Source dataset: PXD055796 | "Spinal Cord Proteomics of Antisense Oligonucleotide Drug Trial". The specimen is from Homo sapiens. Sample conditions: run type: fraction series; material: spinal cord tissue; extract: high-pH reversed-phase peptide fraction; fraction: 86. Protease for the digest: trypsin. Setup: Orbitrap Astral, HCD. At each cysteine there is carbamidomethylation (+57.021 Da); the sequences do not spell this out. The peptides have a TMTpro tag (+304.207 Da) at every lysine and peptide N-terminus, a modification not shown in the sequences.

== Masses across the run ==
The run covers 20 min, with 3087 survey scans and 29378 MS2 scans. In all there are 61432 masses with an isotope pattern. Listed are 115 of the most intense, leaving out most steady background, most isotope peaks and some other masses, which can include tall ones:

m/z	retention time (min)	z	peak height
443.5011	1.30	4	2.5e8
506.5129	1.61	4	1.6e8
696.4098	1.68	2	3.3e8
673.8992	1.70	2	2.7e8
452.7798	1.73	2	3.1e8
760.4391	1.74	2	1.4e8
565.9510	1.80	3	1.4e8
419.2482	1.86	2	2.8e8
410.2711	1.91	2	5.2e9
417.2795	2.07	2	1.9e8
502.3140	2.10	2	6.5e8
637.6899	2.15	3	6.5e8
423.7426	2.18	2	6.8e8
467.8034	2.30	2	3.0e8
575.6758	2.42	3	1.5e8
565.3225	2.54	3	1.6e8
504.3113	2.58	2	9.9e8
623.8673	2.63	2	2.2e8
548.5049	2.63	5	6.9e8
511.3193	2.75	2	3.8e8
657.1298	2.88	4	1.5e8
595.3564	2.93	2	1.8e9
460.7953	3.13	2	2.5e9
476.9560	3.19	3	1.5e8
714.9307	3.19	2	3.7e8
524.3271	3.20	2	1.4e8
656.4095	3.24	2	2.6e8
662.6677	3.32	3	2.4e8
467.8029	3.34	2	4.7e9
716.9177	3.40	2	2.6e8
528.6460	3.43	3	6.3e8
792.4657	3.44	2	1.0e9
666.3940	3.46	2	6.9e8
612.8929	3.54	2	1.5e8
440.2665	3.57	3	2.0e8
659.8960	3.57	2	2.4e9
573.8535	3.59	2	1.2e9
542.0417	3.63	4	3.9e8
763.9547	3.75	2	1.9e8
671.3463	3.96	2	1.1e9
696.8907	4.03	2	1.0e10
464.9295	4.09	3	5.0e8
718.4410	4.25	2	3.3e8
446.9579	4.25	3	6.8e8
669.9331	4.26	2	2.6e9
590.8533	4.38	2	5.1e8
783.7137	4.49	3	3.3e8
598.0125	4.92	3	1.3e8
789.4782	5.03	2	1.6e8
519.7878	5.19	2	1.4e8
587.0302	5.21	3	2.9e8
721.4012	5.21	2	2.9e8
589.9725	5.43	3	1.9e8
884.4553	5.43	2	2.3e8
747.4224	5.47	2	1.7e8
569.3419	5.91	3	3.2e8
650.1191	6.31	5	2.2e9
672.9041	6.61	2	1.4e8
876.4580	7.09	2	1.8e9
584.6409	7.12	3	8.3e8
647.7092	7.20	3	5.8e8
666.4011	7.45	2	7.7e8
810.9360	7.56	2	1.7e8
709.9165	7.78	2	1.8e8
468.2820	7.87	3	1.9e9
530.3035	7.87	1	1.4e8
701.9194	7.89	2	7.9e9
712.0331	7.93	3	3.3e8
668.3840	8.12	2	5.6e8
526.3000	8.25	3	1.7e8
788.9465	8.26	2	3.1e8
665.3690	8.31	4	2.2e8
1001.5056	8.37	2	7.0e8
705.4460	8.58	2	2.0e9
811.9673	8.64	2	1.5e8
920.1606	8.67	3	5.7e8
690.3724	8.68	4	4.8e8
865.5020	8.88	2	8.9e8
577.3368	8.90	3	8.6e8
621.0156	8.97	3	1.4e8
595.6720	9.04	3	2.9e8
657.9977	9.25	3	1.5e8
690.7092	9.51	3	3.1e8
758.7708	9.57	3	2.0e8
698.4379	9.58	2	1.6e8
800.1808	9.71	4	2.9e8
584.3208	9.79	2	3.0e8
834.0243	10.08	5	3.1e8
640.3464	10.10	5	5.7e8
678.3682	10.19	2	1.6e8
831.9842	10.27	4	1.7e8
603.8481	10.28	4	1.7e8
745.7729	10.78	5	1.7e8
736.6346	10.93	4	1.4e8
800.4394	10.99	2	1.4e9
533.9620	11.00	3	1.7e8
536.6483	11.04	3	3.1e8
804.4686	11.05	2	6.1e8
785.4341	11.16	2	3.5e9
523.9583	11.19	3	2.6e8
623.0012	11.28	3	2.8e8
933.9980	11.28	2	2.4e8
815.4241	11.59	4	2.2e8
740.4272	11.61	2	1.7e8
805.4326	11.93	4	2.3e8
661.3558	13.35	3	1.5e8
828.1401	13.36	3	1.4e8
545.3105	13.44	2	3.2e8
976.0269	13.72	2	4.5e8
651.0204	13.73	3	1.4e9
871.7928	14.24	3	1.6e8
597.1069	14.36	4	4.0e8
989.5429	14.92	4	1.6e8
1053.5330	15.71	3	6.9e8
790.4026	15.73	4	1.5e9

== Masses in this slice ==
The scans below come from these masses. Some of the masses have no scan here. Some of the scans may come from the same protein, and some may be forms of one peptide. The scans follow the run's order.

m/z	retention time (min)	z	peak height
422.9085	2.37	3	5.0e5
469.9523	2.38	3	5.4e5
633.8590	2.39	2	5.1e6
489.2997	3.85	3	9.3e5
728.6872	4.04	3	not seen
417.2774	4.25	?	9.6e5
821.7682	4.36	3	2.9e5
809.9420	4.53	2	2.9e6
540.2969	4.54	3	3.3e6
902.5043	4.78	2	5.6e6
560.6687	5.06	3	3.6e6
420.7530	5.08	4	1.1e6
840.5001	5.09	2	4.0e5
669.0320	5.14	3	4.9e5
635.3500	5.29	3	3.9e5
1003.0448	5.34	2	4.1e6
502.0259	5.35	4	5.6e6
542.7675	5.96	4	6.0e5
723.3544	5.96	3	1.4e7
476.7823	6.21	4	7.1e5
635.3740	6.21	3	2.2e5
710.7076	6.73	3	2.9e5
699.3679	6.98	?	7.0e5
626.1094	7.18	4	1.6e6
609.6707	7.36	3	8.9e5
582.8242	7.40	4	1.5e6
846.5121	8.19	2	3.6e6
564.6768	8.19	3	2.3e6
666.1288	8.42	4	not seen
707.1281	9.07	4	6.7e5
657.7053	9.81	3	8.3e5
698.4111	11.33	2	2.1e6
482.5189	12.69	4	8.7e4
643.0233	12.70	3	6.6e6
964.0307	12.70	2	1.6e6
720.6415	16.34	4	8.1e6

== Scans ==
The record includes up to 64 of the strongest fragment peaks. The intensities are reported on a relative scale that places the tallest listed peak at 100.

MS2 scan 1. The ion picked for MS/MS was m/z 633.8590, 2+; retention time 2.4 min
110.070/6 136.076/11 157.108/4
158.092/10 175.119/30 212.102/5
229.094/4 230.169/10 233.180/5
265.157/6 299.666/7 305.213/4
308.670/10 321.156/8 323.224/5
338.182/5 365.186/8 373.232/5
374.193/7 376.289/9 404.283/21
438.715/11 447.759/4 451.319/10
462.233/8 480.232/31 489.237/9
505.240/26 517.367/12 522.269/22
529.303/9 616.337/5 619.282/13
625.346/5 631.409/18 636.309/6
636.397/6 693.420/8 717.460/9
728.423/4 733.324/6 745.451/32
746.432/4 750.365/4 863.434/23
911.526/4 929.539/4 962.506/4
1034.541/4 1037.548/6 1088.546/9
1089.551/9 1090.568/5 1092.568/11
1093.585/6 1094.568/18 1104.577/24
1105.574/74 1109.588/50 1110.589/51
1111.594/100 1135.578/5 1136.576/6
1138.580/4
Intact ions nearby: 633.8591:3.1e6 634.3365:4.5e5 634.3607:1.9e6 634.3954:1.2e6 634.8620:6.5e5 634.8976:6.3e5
Peak annotations: 745.451 b4, 175.119 y1, 505.240 y4-NH3, 863.434 y7, 522.269 y4, 404.283 b1, 631.409 b3, 619.282 y5-NH3, 517.367 b2, 136.076 Imm-Y, 158.092 y1-NH3, 376.289 a1, 717.460 a4, 321.156 y2-NH3, 733.324 y6-NH3, 636.309 y5, 625.346 parent-NH3++, 338.182 y2, 911.526 b6-H2O, 728.423 b4-NH3, 929.539 b6, 157.108 y1-H2O, 305.213 cleaved tag
Assignment: VINNPSYR
ID confidence: high, 99%
Source protein: 2-hydroxyacylsphingosine 1-beta-galactosyltransferase (UGT8, Q16880)

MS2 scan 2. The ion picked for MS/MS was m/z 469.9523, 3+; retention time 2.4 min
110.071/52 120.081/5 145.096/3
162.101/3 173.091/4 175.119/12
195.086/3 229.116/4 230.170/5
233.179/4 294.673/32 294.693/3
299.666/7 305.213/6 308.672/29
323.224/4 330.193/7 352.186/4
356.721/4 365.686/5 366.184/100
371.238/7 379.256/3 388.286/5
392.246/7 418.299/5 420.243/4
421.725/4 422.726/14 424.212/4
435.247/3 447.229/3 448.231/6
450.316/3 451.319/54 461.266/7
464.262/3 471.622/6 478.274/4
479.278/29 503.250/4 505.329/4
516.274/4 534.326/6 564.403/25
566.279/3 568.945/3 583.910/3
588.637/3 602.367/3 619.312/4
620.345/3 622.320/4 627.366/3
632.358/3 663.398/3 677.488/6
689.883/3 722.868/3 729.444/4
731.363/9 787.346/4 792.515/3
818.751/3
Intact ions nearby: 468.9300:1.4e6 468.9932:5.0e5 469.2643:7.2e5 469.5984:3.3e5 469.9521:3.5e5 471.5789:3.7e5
Peak annotations: 366.184 b4++, 451.319 y1, 110.071 Imm-H, 479.278 b2, 308.672 b3++, 564.403 y2, 422.726 b5++, 731.363 b4, 299.666 b3-H2O++, 392.246 b1, 461.266 b2-H2O, 305.213 cleaved tag, 677.488 y3, 229.116 internal DL, 792.515 y4
Assignment: SSHDLLK
ID confidence: high, 99%
Source protein: Spliceosome-associated protein CWC27 homolog (CWC27, Q6UX04)

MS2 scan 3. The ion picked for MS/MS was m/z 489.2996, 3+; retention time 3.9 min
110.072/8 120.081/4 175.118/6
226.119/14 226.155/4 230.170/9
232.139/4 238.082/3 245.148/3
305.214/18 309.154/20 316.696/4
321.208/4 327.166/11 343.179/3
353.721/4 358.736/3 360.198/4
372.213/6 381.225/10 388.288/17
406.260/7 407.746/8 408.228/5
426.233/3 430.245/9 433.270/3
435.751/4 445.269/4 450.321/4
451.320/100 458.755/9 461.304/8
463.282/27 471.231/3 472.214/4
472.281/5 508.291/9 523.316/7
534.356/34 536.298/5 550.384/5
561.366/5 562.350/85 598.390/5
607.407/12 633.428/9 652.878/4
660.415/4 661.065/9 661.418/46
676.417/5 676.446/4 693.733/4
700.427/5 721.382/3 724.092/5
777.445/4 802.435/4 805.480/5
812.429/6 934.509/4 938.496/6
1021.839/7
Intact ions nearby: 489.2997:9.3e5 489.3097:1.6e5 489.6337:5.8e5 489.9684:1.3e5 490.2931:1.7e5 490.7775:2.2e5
Peak annotations: 451.320 y1, 562.350 b3, 661.418 b4, 534.356 a3, 463.282 b2, 305.214 cleaved tag, 607.407 y3, 406.260 b1, 550.384 y2, 805.480 y5, 445.269 b2-H2O
Assignment: TGVVT[Dehydrated]DGVK
ID confidence: low, 50%
Could also be: TGVVTD[Dehydrated]GVK - low, 40%
Source protein: Electron transfer flavoprotein subunit beta (ETFB, P38117)

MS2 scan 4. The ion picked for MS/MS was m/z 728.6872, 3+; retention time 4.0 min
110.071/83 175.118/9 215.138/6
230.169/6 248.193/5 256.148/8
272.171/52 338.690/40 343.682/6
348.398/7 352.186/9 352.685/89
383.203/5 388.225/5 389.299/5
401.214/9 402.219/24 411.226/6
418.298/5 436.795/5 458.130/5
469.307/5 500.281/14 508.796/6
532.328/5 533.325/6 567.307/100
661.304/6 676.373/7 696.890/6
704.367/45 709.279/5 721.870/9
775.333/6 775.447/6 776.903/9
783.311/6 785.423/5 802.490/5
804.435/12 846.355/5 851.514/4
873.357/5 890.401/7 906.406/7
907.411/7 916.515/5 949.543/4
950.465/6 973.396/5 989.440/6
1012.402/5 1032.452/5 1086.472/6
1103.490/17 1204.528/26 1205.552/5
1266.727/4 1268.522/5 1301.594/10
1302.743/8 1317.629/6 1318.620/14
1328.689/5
Peak annotations: 567.307 b2, 352.685 b3++, 110.071 Imm-H, 272.171 y2, 704.367 b3, 1204.528 y10-CH4SO, 402.219 b4++, 500.281 b6-H2O++, 175.118 y1, 401.214 y3, 907.411 y7 isotope, 906.406 y7, 676.373 a3, 343.682 b3-H2O++, 215.138 internal IT, 775.333 y6-NH3, 989.440 y8-CH4SO, 1328.689 b9-CH4SO, 383.203 y3-H2O, 916.515 b5, 1268.522 y10, 785.423 b4-H2O
Assignment: FDHVITNM[Oxidation]NNNYEPR
ID confidence: high, 99%
Source protein: Complement C1q subcomponent subunit B (C1QB, P02746)

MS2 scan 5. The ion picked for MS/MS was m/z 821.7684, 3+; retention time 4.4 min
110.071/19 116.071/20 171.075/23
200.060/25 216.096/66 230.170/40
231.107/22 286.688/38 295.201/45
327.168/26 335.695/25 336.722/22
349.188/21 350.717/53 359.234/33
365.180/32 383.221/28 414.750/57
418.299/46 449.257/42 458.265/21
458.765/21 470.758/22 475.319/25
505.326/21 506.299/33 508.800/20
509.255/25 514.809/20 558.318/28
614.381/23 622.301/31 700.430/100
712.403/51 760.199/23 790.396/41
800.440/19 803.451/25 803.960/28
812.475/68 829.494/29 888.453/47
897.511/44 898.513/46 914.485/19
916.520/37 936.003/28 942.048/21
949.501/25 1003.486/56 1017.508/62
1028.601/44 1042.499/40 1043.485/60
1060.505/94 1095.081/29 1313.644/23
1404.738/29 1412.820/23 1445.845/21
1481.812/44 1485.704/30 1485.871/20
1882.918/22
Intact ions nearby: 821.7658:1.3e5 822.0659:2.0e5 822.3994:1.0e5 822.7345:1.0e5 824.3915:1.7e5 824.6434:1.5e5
Peak annotations: 700.430 b4, 1060.505 y10, 1043.485 y10-NH3, 1003.486 y9, 898.513 b6-H2O isotope, 418.299 b1, 897.511 b6-H2O, 1028.601 b7, 1042.499 y10-H2O, 475.319 b2
Assignment: IGPQQSISTSVGPSASQ[Deamidated]RNSR with an M+1 precursor
ID confidence: low, 55%
Could also be: IGPQQSISTSVGPSASQRN[Deamidated]SR with an M+1 precursor - very low, 20%
Source protein: Ras-related protein Rab-2B (RAB2B, Q8WUD1), if the peptide is right

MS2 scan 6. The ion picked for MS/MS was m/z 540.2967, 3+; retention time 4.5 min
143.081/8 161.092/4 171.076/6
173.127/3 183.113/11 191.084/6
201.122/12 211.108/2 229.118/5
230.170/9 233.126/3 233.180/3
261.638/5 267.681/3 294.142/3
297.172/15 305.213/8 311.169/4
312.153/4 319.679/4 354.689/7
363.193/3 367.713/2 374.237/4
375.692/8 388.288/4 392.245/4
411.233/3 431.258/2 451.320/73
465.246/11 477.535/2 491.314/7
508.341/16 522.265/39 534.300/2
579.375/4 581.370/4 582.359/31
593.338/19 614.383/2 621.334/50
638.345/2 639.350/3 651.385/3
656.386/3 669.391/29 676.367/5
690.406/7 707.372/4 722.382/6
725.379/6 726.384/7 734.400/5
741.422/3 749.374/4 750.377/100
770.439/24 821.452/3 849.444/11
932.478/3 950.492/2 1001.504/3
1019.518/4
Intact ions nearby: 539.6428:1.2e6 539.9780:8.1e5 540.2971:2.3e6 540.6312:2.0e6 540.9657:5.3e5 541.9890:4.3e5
Peak annotations: 750.377 b4, 451.320 y1, 621.334 b3, 522.265 b2, 582.359 y2, 669.391 y3, 770.439 y4, 593.338 a3, 201.122 internal VT, 849.444 b5, 465.246 b1, 183.113 internal VT-H2O, 305.213 cleaved tag, 722.382 a4, 229.118 internal VE, 1019.518 b7-H2O, 651.385 y3-H2O, 173.127 internal VT-CO, 821.452 a5, 932.478 b6-H2O, 950.492 b6, 211.108 internal VE-H2O
Assignment: CGVEVTSMK
ID confidence: high, 99%
Source protein: Long-chain-fatty-acid--CoA ligase 1 (ACSL1, P33121)

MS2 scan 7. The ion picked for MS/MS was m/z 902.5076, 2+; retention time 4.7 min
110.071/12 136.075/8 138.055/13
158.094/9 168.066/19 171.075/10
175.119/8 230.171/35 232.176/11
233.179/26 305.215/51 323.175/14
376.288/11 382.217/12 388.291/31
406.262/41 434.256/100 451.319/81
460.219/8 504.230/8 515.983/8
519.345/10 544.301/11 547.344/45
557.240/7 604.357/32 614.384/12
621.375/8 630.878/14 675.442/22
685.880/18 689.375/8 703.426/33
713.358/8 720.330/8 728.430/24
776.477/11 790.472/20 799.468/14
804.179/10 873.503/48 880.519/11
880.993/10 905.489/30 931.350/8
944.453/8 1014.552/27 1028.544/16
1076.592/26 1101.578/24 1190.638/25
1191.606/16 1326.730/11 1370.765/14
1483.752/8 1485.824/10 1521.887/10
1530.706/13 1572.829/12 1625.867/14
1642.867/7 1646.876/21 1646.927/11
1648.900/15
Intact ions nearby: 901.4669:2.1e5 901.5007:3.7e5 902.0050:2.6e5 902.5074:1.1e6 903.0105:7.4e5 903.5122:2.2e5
Peak annotations: 434.256 b1, 451.319 y1, 305.215 cleaved tag, 873.503 b6-H2O, 547.344 b2, 406.262 a1, 703.426 b4, 604.357 b3, 1014.552 y6, 1076.592 b8, 1190.638 b9, 1101.578 y7, 728.430 y3, 790.472 b5, 685.880 y10++, 1370.765 y10, 799.468 y4, 614.384 y2, 519.345 a2, 136.075 Imm-Y
Assignment: ELGVSTNANYK
ID confidence: high, 99%
Source protein: Ubiquitin-like domain-containing CTD phosphatase 1 (UBLCP1, Q8WVY7)

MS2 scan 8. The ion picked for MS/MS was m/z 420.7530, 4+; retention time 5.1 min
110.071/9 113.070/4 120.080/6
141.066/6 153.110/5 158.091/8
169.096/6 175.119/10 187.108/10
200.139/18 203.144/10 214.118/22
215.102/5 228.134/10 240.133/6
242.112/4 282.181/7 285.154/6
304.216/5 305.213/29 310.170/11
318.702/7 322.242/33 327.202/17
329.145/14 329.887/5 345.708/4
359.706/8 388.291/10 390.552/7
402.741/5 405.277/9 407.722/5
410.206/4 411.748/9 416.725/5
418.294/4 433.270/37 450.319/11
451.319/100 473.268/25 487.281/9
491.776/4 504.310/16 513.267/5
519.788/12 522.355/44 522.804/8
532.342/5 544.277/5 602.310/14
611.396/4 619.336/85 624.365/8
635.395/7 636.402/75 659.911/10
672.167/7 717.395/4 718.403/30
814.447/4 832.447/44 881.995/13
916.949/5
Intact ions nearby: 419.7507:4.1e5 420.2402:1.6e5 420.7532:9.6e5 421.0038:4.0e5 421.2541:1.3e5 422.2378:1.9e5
Peak annotations: 451.319 y1, 619.336 b3, 636.402 y3, 522.355 y2, 832.447 b5, 433.270 b1, 718.403 b4, 305.213 cleaved tag, 214.118 internal VN, 200.139 internal NL-CO, 327.202 internal VNL, 504.310 b2, 329.145 internal DVN, 602.310 b3-NH3, 187.108 internal DV-CO, 228.134 internal NL, 405.277 a1, 487.281 b2-NH3, 624.365 y9++, 318.702 y3++, 285.154 internal VNA, 215.102 internal DV
Assignment: QADVNLVNAK
ID confidence: high, 99%
Source protein: D-3-phosphoglycerate dehydrogenase (PHGDH, O43175)

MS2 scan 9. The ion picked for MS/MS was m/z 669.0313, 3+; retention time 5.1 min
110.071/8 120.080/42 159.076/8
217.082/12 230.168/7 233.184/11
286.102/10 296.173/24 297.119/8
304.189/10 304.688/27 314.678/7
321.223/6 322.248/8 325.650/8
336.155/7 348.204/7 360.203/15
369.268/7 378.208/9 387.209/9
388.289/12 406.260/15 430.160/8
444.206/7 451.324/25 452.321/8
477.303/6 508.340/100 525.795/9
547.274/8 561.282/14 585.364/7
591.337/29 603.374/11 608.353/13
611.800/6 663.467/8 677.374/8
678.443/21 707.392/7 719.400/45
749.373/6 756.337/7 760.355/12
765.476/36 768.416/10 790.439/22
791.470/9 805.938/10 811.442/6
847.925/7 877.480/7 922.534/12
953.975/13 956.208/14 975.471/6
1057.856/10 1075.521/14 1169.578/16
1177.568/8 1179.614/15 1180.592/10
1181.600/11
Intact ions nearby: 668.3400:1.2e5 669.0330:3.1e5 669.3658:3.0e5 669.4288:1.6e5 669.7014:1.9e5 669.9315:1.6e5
Peak annotations: 508.340 y2, 719.400 b4, 120.080 Imm-F, 765.476 y5, 591.337 b3, 451.324 y1, 790.439 b5, 678.443 y4, 406.260 b1, 1075.521 b8-H2O, 217.082 internal DT, 159.076 internal AS, 877.480 b6, 336.155 internal TFS, 477.303 b2, 975.471 b7-NH3
Assignment: TANQASDTFSGIGK
ID confidence: high, 99%
Source protein: Adipogenesis regulatory factor (ADIRF, Q15847)

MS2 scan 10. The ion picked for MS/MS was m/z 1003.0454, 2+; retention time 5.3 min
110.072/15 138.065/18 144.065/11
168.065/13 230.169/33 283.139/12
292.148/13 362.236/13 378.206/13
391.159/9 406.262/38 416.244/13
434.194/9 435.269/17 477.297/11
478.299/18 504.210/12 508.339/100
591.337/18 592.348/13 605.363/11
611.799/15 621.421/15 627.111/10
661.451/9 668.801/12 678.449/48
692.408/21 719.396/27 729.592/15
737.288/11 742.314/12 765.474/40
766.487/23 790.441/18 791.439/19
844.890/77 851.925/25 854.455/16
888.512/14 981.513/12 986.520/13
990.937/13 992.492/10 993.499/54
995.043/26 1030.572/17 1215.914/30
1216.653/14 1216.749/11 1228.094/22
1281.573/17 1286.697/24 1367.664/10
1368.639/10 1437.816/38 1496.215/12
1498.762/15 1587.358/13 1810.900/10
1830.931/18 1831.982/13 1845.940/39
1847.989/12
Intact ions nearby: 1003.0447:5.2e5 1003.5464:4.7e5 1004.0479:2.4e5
Same neutral mass as scan 9, in a different charge state and at about the same time. Recurring here: scan 9's b1, b2, b3, b4, b5, y2, y4 and y5.
Peak annotations: 508.339 y2, 678.449 y4, 765.474 y5, 406.262 b1, 719.396 b4, 1286.697 y10, 591.337 b3, 790.441 b5, 621.421 y3, 477.297 b2, 992.492 b7
Assignment: TANQASDTFSGIGK
ID confidence: high, 99%
Source protein: Adipogenesis regulatory factor (ADIRF, Q15847)

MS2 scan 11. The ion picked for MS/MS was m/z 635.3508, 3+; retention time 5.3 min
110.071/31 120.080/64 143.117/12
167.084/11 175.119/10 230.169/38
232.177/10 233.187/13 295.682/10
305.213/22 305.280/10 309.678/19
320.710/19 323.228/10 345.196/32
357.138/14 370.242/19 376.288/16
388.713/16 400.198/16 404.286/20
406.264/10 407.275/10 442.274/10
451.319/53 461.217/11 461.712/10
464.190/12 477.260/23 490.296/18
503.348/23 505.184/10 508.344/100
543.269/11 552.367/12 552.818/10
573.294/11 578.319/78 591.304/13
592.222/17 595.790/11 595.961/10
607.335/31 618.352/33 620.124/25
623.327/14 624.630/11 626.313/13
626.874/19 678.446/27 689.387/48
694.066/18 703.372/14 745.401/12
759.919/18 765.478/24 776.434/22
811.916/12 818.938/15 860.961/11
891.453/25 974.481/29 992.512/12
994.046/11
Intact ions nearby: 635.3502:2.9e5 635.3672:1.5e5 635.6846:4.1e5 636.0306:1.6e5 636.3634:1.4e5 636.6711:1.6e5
Against scan 9, this peptide measures about 101.04 Da lighter. The peaks in common include scan 9's y1, y2, y4 and y5. Moved by the same mass: that scan's b3 to 490.296 (b2 here), b4 to 618.352 (b3 here), b5 to 689.387 (b4 here), b6 to 776.434 (b5 here).
Peak annotations: 508.344 y2, 120.080 Imm-F, 451.319 y1, 689.387 b4, 618.352 b3, 974.481 b7-H2O, 678.446 y4, 891.453 b6, 765.478 y5, 776.434 b5, 305.213 cleaved tag, 490.296 b2, 992.512 b7
Assignment: ANQASDTFSGIGK
ID confidence: high, 99%
Source protein: Adipogenesis regulatory factor (ADIRF, Q15847)

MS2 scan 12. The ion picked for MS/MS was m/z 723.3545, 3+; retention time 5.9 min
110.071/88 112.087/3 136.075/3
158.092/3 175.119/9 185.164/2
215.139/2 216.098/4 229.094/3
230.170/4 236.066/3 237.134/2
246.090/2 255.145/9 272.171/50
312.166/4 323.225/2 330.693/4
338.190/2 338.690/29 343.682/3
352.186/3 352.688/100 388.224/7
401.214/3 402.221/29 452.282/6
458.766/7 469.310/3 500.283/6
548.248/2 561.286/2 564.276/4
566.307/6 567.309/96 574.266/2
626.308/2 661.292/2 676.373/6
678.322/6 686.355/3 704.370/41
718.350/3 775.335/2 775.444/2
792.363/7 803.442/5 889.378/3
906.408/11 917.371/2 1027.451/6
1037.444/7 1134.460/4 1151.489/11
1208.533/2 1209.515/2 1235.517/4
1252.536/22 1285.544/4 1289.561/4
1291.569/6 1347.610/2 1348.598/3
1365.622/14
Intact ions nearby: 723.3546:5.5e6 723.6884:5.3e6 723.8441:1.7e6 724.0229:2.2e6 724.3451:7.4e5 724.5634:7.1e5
Against scan 4, the neutral mass is about 16.00 Da lighter. Recurring here: scan 4's b2, b3, b3++, b4++, y1, y2, y3 and y7. Moved by the same mass: scan 4's y10 to 1252.536.
Peak annotations: 352.688 b3++, 567.309 b2, 110.071 Imm-H, 272.171 y2, 704.370 b3, 402.221 b4++, 1252.536 y10, 1365.622 y11, 1151.489 y9, 906.408 y7, 255.145 y2-NH3, 175.119 y1, 1037.444 y8, 792.363 y6, 458.766 b5++, 678.322 y5, 676.373 a3, 500.283 b6-H2O++, 452.282 b1, 566.307 b7++, 803.442 b4, 1134.460 y9-NH3, 564.276 y4, 1235.517 y10-NH3, 216.098 internal TN, 401.214 y3, 343.682 b3-H2O++, 158.092 y1-NH3, 112.087 Imm-R-NH3, 686.355 b3-H2O, 889.378 y7-NH3, 229.094 internal NN, 1348.598 y11-NH3, 136.075 Imm-Y, 237.134 internal HV, 246.090 internal NM, 215.139 internal IT, 1347.610 y11-H2O, 661.292 y5-NH3, 775.335 y6-NH3, 775.444 a4
Assignment: FDHVITNMNNNYEPR
ID confidence: high, 99%
Source protein: Complement C1q subcomponent subunit B (C1QB, P02746)

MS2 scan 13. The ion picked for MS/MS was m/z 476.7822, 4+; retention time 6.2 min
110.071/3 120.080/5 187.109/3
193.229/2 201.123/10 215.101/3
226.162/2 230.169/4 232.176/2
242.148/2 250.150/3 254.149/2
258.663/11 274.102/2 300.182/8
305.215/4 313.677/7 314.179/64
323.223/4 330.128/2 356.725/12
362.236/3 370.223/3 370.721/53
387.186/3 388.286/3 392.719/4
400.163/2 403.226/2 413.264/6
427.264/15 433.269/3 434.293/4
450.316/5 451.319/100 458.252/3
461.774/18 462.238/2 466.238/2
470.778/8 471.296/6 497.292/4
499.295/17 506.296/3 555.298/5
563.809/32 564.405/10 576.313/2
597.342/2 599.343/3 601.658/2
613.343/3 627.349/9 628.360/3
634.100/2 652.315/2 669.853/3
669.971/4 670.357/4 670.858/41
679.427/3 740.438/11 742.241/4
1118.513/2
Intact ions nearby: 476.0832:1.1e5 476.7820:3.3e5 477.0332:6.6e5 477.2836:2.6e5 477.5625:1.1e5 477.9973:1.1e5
Peak annotations: 451.319 y1, 314.179 b3++, 370.721 b4++, 670.858 b10++, 563.809 b8++, 461.774 b6-H2O++, 499.295 b2, 427.264 b5++, 740.438 b4, 564.405 y2, 201.123 internal LS, 627.349 b3, 470.778 b6++, 471.296 a2, 555.298 b8-NH3++, 434.293 y1-NH3, 497.292 b7-H2O++, 305.215 cleaved tag, 250.150 b2++, 679.427 y3, 613.343 b9++, 110.071 Imm-H, 362.236 b1, 387.186 internal LSAD, 506.296 b7++, 187.109 internal DV-CO, 215.101 internal DV, 242.148 internal QL, 226.162 y1++, 274.102 internal SAD, 330.128 internal DVD
Assignment: GHQLLSADVDIK
ID confidence: high, 99%
Source protein: Vesicle-fusing ATPase (NSF, P46459)

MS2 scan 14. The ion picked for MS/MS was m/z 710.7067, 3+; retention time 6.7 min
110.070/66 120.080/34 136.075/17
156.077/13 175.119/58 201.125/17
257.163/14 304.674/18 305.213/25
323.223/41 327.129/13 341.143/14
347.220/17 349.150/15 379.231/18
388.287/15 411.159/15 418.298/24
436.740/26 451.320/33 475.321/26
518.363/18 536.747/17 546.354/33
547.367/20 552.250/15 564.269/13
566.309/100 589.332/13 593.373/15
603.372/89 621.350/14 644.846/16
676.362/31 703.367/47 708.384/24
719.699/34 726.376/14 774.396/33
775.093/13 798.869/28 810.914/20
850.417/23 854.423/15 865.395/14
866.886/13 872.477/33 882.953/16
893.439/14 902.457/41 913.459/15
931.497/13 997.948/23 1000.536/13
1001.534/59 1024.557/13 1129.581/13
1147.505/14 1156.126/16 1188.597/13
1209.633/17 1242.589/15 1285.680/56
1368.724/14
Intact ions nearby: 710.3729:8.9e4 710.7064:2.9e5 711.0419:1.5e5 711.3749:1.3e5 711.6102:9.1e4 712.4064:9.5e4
Peak annotations: 566.309 y4, 603.372 b4, 110.070 Imm-H, 1001.534 y8, 175.119 y1, 703.367 y5, 902.457 y7, 120.080 Imm-F, 872.477 b7, 546.354 b3, 774.396 y6, 475.321 b2, 305.213 cleaved tag, 418.298 b1, 518.363 a3, 341.143 internal PGDA, 1000.536 b9, 327.129 internal GPGD, 1129.581 b10
Assignment: LGAGPGDAGEVQAHPFFR
ID confidence: high, 99%
Source protein: Ribosomal protein S6 kinase beta-1 (RPS6KB1, P23443)

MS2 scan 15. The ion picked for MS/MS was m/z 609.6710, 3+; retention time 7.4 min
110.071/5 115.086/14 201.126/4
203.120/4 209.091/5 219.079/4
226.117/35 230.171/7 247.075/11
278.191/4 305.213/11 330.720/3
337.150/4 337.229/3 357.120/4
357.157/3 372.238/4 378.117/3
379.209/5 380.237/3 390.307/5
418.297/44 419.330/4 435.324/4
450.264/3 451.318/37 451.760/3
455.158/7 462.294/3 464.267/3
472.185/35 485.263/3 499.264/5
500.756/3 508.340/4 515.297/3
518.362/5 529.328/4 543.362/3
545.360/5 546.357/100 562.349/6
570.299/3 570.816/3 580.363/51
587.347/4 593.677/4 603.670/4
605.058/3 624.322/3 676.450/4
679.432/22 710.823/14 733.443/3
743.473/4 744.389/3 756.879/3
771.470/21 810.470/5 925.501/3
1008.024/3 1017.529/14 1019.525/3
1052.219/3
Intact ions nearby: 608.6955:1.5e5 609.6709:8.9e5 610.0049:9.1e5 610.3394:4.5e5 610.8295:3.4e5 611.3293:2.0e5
Peak annotations: 546.357 b2, 580.363 y2, 418.297 b1, 451.318 y1, 472.185 internal PQMD, 226.117 internal QP, 679.432 y3, 771.470 b4, 1017.529 b6, 247.075 internal MD, 305.213 cleaved tag, 562.349 y2-H2O, 810.470 y4, 518.362 a2, 390.307 a1, 529.328 b2-NH3, 743.473 a4, 219.079 internal MD-CO, 603.670 parent-H2O+++, 357.157 internal PQM, 925.501 y5, 378.117 internal MDM
Assignment: IQPQMDMVEK
ID confidence: high, 99%
Source protein: Ketosamine-3-kinase (FN3KRP, Q9HA64)

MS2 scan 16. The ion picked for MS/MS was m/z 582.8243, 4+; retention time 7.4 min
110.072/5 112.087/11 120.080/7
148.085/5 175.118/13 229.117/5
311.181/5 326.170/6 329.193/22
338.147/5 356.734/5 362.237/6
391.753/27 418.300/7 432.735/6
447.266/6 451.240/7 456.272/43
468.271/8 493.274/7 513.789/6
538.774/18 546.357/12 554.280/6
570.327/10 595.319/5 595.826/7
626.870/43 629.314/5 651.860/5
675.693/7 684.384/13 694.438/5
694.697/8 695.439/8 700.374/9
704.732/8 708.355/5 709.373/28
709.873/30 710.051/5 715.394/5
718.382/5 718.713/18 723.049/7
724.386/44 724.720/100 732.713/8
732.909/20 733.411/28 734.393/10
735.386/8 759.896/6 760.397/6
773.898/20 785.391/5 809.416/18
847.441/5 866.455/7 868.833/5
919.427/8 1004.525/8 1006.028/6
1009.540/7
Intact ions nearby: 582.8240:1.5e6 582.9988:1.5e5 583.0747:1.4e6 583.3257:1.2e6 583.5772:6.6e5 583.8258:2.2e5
Peak annotations: 724.386 y13-NH3++, 456.272 y8++, 626.870 y11++, 709.873 b10++ isotope, 733.411 y13++ isotope, 709.373 b10++, 391.753 y7++, 329.193 y3, 773.898 b11++, 732.909 y13++, 538.774 b7++, 809.416 b12++, 684.384 y12++, 175.118 y1, 112.087 Imm-R-NH3, 570.327 y10++, 700.374 b10-H2O++, 468.271 y4-NH3, 1009.540 y9-NH3, 493.274 b2, 595.826 b8++ isotope, 362.237 b1, 554.280 internal PDLID, 513.789 y9++, 432.735 b5++, 326.170 internal PDL, 447.266 y8-H2O++, 694.438 y6-NH3, 708.355 b4, 229.117 internal DL, 847.441 b5-NH3, 311.181 y3-H2O, 651.860 b9++, 595.319 b8++
Assignment: GMTNRPDLIDEALLRPGR
ID confidence: high, 99%
Source protein: Vesicle-fusing ATPase (NSF, P46459)

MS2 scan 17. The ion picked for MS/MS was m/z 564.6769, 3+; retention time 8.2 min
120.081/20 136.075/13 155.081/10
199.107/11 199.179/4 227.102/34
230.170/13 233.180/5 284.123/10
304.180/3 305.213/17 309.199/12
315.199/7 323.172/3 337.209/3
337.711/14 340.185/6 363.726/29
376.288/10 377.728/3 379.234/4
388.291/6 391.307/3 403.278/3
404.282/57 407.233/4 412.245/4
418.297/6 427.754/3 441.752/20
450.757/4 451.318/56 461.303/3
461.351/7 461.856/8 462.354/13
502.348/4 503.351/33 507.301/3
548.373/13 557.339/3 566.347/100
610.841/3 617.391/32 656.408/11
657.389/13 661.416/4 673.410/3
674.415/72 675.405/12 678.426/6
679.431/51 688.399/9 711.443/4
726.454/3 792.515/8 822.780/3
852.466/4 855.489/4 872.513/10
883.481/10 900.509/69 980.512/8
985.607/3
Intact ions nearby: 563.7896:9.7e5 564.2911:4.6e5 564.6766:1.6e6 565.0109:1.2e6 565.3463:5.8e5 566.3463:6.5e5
Peak annotations: 566.347 y2, 674.415 b4, 900.509 b6, 404.282 b1, 451.318 y1, 679.431 y3, 227.102 internal PE, 503.351 b2, 617.391 b3, 305.213 cleaved tag, 657.389 b4-NH3, 199.107 internal PE-CO, 656.408 b4-H2O, 155.081 internal GP, 883.481 b6-NH3, 284.123 internal GPE, 376.288 a1, 872.513 a6, 792.515 y4, 340.185 internal PEI, 661.416 y3-H2O
Assignment: VVNGPEILN[Deamidated]K
ID confidence: high, 99%
Source protein: Vesicle-fusing ATPase (NSF, P46459)

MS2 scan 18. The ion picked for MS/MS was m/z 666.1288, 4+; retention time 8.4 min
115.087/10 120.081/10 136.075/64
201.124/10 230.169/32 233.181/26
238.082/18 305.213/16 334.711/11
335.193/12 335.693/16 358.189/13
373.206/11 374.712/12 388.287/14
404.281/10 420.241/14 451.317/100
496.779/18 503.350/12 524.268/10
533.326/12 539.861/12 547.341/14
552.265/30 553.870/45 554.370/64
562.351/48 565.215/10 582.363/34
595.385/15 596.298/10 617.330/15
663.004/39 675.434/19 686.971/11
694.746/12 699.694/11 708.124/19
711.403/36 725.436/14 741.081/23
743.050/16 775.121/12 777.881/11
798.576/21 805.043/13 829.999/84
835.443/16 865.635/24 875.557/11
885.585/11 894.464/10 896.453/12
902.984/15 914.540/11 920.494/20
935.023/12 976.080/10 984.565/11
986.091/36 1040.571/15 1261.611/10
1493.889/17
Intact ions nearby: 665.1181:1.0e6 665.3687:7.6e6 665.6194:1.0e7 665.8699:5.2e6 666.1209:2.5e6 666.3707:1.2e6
Peak annotations: 451.317 y1, 829.999 b10++, 554.370 b5++, 136.075 Imm-Y, 562.351 b3, 711.403 y3, 582.363 y2, 552.265 internal PPVEE, 675.434 b4, 305.213 cleaved tag, 1040.571 b13++, 777.881 y10++, 1261.611 y7
Assignment: GTVIKPPVEEYEEMK
ID confidence: high, 99%
Source protein: Ankycorbin (RAI14, Q9P0K7)

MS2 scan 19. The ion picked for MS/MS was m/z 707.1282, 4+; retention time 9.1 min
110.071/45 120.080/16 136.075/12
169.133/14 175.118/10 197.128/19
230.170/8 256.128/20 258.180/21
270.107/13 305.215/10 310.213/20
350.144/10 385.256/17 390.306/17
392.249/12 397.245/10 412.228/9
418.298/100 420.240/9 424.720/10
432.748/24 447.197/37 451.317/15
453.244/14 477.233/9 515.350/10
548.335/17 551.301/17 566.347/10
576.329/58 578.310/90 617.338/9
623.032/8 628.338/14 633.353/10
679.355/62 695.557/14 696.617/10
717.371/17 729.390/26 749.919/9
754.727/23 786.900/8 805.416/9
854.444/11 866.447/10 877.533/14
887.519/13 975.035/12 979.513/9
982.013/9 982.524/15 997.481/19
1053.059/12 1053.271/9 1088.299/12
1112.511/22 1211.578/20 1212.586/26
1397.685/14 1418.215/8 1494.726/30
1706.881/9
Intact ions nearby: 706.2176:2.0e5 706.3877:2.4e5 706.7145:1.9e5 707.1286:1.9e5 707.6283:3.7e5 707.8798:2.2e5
Peak annotations: 418.298 b1, 110.071 Imm-H, 447.197 internal PPHD, 729.390 y7, 1212.586 y11 isotope, 432.748 b5++, 1112.511 y10, 310.213 internal PVL, 1211.578 y11, 256.128 internal PGT, 997.481 y9, 385.256 y3, 390.306 a1, 551.301 b8-H2O++, 628.338 y6, 1397.685 y13, 270.107 internal DPG, 397.245 internal PVLS, 350.144 internal PHD, 866.447 y8, 424.720 y8-H2O++, 175.118 y1, 515.350 b2, 305.215 cleaved tag, 1706.881 y16, 805.416 y15++
Assignment: LPPHDPGTPVLSVVDMHTGGEPLR
ID confidence: high, 99%
Source protein: Trans-3-hydroxy-L-proline dehydratase (L3HYPDH, Q96EM0)

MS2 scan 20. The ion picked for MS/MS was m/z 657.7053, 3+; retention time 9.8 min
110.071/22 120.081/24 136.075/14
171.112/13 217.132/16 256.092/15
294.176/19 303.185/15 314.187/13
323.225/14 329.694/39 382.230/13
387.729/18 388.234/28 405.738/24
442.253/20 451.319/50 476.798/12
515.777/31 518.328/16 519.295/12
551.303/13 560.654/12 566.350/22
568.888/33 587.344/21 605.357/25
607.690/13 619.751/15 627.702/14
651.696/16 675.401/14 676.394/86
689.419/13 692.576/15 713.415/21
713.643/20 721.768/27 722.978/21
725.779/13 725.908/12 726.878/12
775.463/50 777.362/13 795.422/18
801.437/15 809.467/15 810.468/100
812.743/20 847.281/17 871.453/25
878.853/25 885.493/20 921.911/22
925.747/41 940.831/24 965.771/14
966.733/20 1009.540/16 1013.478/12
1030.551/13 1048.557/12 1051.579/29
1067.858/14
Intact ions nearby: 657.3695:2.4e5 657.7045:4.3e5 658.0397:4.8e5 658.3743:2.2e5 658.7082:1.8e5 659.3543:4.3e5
Peak annotations: 810.468 y4, 676.394 b5, 775.463 b6, 451.319 y1, 605.357 b4, 405.738 y4++, 120.081 Imm-F, 566.350 y2, 713.415 y3, 587.344 b4-H2O, 651.696 parent-H2O+++, 518.328 b3, 1030.551 b9-H2O, 1048.557 b9
Assignment: AAASAVADSLPFDK
ID confidence: high, 99%
Source protein: Small ribosomal subunit protein mS31 (MRPS31, Q92665)

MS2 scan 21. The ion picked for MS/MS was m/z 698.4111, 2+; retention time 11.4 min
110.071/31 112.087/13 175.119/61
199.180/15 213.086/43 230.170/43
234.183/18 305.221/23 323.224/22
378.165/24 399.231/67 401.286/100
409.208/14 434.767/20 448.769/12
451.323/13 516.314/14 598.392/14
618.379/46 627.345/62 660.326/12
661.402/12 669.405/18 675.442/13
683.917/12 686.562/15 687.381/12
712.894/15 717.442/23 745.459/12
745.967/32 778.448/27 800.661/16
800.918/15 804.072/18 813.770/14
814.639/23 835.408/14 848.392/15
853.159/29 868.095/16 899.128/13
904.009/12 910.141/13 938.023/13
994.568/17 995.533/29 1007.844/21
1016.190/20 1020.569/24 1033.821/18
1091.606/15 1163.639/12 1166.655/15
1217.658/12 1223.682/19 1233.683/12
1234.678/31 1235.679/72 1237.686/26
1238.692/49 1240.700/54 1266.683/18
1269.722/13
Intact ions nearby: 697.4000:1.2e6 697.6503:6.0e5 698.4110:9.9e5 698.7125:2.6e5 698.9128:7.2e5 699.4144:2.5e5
Peak annotations: 401.286 y3, 175.119 y1, 618.379 b3, 995.533 b6, 778.448 y6, 378.165 internal VYD, 1020.569 y8, 717.442 b4, 516.314 y4, 112.087 Imm-R-NH3
Assignment: ALEVYDLIR
ID confidence: high, 99%
Source protein: Cytosolic iron-sulfur assembly component 2A (CIAO2A, Q9H5X1)

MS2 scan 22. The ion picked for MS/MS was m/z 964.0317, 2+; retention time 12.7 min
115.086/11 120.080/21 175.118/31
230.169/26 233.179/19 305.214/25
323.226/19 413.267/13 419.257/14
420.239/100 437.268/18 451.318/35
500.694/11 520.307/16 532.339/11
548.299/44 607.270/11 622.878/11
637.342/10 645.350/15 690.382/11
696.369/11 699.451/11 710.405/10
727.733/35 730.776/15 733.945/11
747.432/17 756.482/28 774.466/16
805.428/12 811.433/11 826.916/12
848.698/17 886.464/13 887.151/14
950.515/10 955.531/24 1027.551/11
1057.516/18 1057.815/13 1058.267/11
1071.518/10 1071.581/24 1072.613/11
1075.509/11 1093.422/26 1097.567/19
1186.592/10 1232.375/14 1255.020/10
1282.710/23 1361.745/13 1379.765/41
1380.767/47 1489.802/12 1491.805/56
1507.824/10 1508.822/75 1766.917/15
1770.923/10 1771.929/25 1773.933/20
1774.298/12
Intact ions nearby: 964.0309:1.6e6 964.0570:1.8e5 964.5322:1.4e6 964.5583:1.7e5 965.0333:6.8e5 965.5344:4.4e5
Peak annotations: 420.239 b1, 1380.767 y13 isotope, 548.299 b2, 1379.765 y13, 175.118 y1, 756.482 y7, 305.214 cleaved tag, 1282.710 y12, 520.307 a2, 645.350 b3, 1361.745 y13-H2O, 1489.802 y14-H2O, 699.451 y6, 690.382 y13++, 1507.824 y14
Assignment: DQPPNSVEGLLNALR
ID confidence: fairly high, 90%
Source protein: CYFIP-related Rac1 interactor B (CYRIB, Q9NUQ9)

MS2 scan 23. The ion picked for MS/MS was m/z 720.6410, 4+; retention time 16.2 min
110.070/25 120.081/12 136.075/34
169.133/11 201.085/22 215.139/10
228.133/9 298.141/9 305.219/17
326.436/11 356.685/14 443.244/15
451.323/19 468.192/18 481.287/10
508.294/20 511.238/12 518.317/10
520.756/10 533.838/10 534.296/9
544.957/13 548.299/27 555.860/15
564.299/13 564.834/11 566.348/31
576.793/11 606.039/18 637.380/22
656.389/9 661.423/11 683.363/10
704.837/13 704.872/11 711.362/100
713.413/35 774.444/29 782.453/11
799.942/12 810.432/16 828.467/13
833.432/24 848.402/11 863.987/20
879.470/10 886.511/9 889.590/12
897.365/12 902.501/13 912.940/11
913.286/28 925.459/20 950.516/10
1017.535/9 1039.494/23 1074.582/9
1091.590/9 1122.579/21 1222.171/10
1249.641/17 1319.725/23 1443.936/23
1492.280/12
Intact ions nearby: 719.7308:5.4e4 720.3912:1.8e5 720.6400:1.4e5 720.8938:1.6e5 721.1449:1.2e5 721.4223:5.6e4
Peak annotations: 711.362 b4, 136.075 Imm-Y, 566.348 y2, 774.444 y4, 548.299 b3, 110.070 Imm-H, 1039.494 b7, 637.380 y3, 201.085 internal AE, 863.987 y13++, 508.294 y6++, 925.459 b6, 451.323 y1, 810.432 b5, 443.244 y5-NH3++, 902.501 y5, 828.467 y12++, 564.834 y7++, 683.363 a4, 228.133 internal NL
Assignment: ADGYVDNLAEAVDLLLQHADK with an M+1 precursor
ID confidence: high, 99%
Source protein: Phospholysine phosphohistidine inorganic pyrophosphate phosphatase (LHPP, Q9H008)

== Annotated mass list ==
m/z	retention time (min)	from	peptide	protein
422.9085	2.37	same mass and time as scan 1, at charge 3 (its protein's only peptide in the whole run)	VINNPSYR	UGT8 (rests on one peptide)
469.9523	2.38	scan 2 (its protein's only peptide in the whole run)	SSHDLLK	CWC27 (rests on one peptide)
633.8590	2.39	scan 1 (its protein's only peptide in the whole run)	VINNPSYR	UGT8 (rests on one peptide)
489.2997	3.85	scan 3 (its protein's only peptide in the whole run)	TGVVT[Dehydrated]DGVK (site uncertain)	ETFB (rests on one peptide)
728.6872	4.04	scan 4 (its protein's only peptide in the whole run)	FDHVITNM[Oxidation]NNNYEPR	C1QB (rests on one peptide)
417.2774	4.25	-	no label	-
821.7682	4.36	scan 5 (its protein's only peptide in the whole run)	IGPQQSISTSVGPSASQ[Deamidated]RNSR with an M+1 precursor (uncertain)	RAB2B, if the peptide is right (rests on one peptide)
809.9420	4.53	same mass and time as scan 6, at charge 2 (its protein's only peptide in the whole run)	CGVEVTSMK	ACSL1 (rests on one peptide)
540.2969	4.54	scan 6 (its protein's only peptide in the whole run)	CGVEVTSMK	ACSL1 (rests on one peptide)
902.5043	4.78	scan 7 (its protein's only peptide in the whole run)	ELGVSTNANYK	UBLCP1 (rests on one peptide)
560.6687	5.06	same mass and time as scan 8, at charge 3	QADVNLVNAK	PHGDH
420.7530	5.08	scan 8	QADVNLVNAK	PHGDH
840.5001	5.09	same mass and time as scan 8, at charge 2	QADVNLVNAK	PHGDH
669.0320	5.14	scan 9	TANQASDTFSGIGK	ADIRF
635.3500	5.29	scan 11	ANQASDTFSGIGK	ADIRF
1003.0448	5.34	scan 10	TANQASDTFSGIGK	ADIRF
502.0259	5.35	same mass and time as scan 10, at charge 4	TANQASDTFSGIGK	ADIRF
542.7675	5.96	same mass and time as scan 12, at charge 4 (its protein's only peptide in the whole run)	FDHVITNMNNNYEPR	C1QB (rests on one peptide)
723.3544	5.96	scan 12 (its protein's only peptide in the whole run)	FDHVITNMNNNYEPR	C1QB (rests on one peptide)
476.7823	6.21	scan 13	GHQLLSADVDIK	NSF
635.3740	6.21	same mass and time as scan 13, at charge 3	GHQLLSADVDIK	NSF
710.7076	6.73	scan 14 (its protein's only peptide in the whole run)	LGAGPGDAGEVQAHPFFR	RPS6KB1 (rests on one peptide)
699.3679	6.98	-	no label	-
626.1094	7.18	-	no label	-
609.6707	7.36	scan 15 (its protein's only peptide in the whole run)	IQPQMDMVEK	FN3KRP (rests on one peptide)
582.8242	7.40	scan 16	GMTNRPDLIDEALLRPGR	NSF
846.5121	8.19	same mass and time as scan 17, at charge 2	VVNGPEILN[Deamidated]K	NSF
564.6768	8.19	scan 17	VVNGPEILN[Deamidated]K	NSF
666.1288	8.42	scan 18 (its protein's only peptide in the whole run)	GTVIKPPVEEYEEMK	RAI14 (rests on one peptide)
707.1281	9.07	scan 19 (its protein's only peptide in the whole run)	LPPHDPGTPVLSVVDMHTGGEPLR	L3HYPDH (rests on one peptide)
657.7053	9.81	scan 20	AAASAVADSLPFDK	MRPS31
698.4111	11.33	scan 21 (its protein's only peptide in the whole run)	ALEVYDLIR	CIAO2A (rests on one peptide)
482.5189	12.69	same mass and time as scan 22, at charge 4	DQPPNSVEGLLNALR	CYRIB
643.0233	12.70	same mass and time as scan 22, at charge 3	DQPPNSVEGLLNALR	CYRIB
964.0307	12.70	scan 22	DQPPNSVEGLLNALR	CYRIB
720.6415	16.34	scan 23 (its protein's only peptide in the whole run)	ADGYVDNLAEAVDLLLQHADK with an M+1 precursor	LHPP (rests on one peptide)

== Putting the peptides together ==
- Scans 9, 10 and 11: 2 peptides of Adipogenesis regulatory factor (ADIRF, Q15847). These scans cover residues 57-70 of its 76 residues.
- Scans 13, 16 and 17: 3 peptides of Vesicle-fusing ATPase (NSF, P46459). These scans cover residues 284-293, 371-388 and 416-427 of its 744 residues.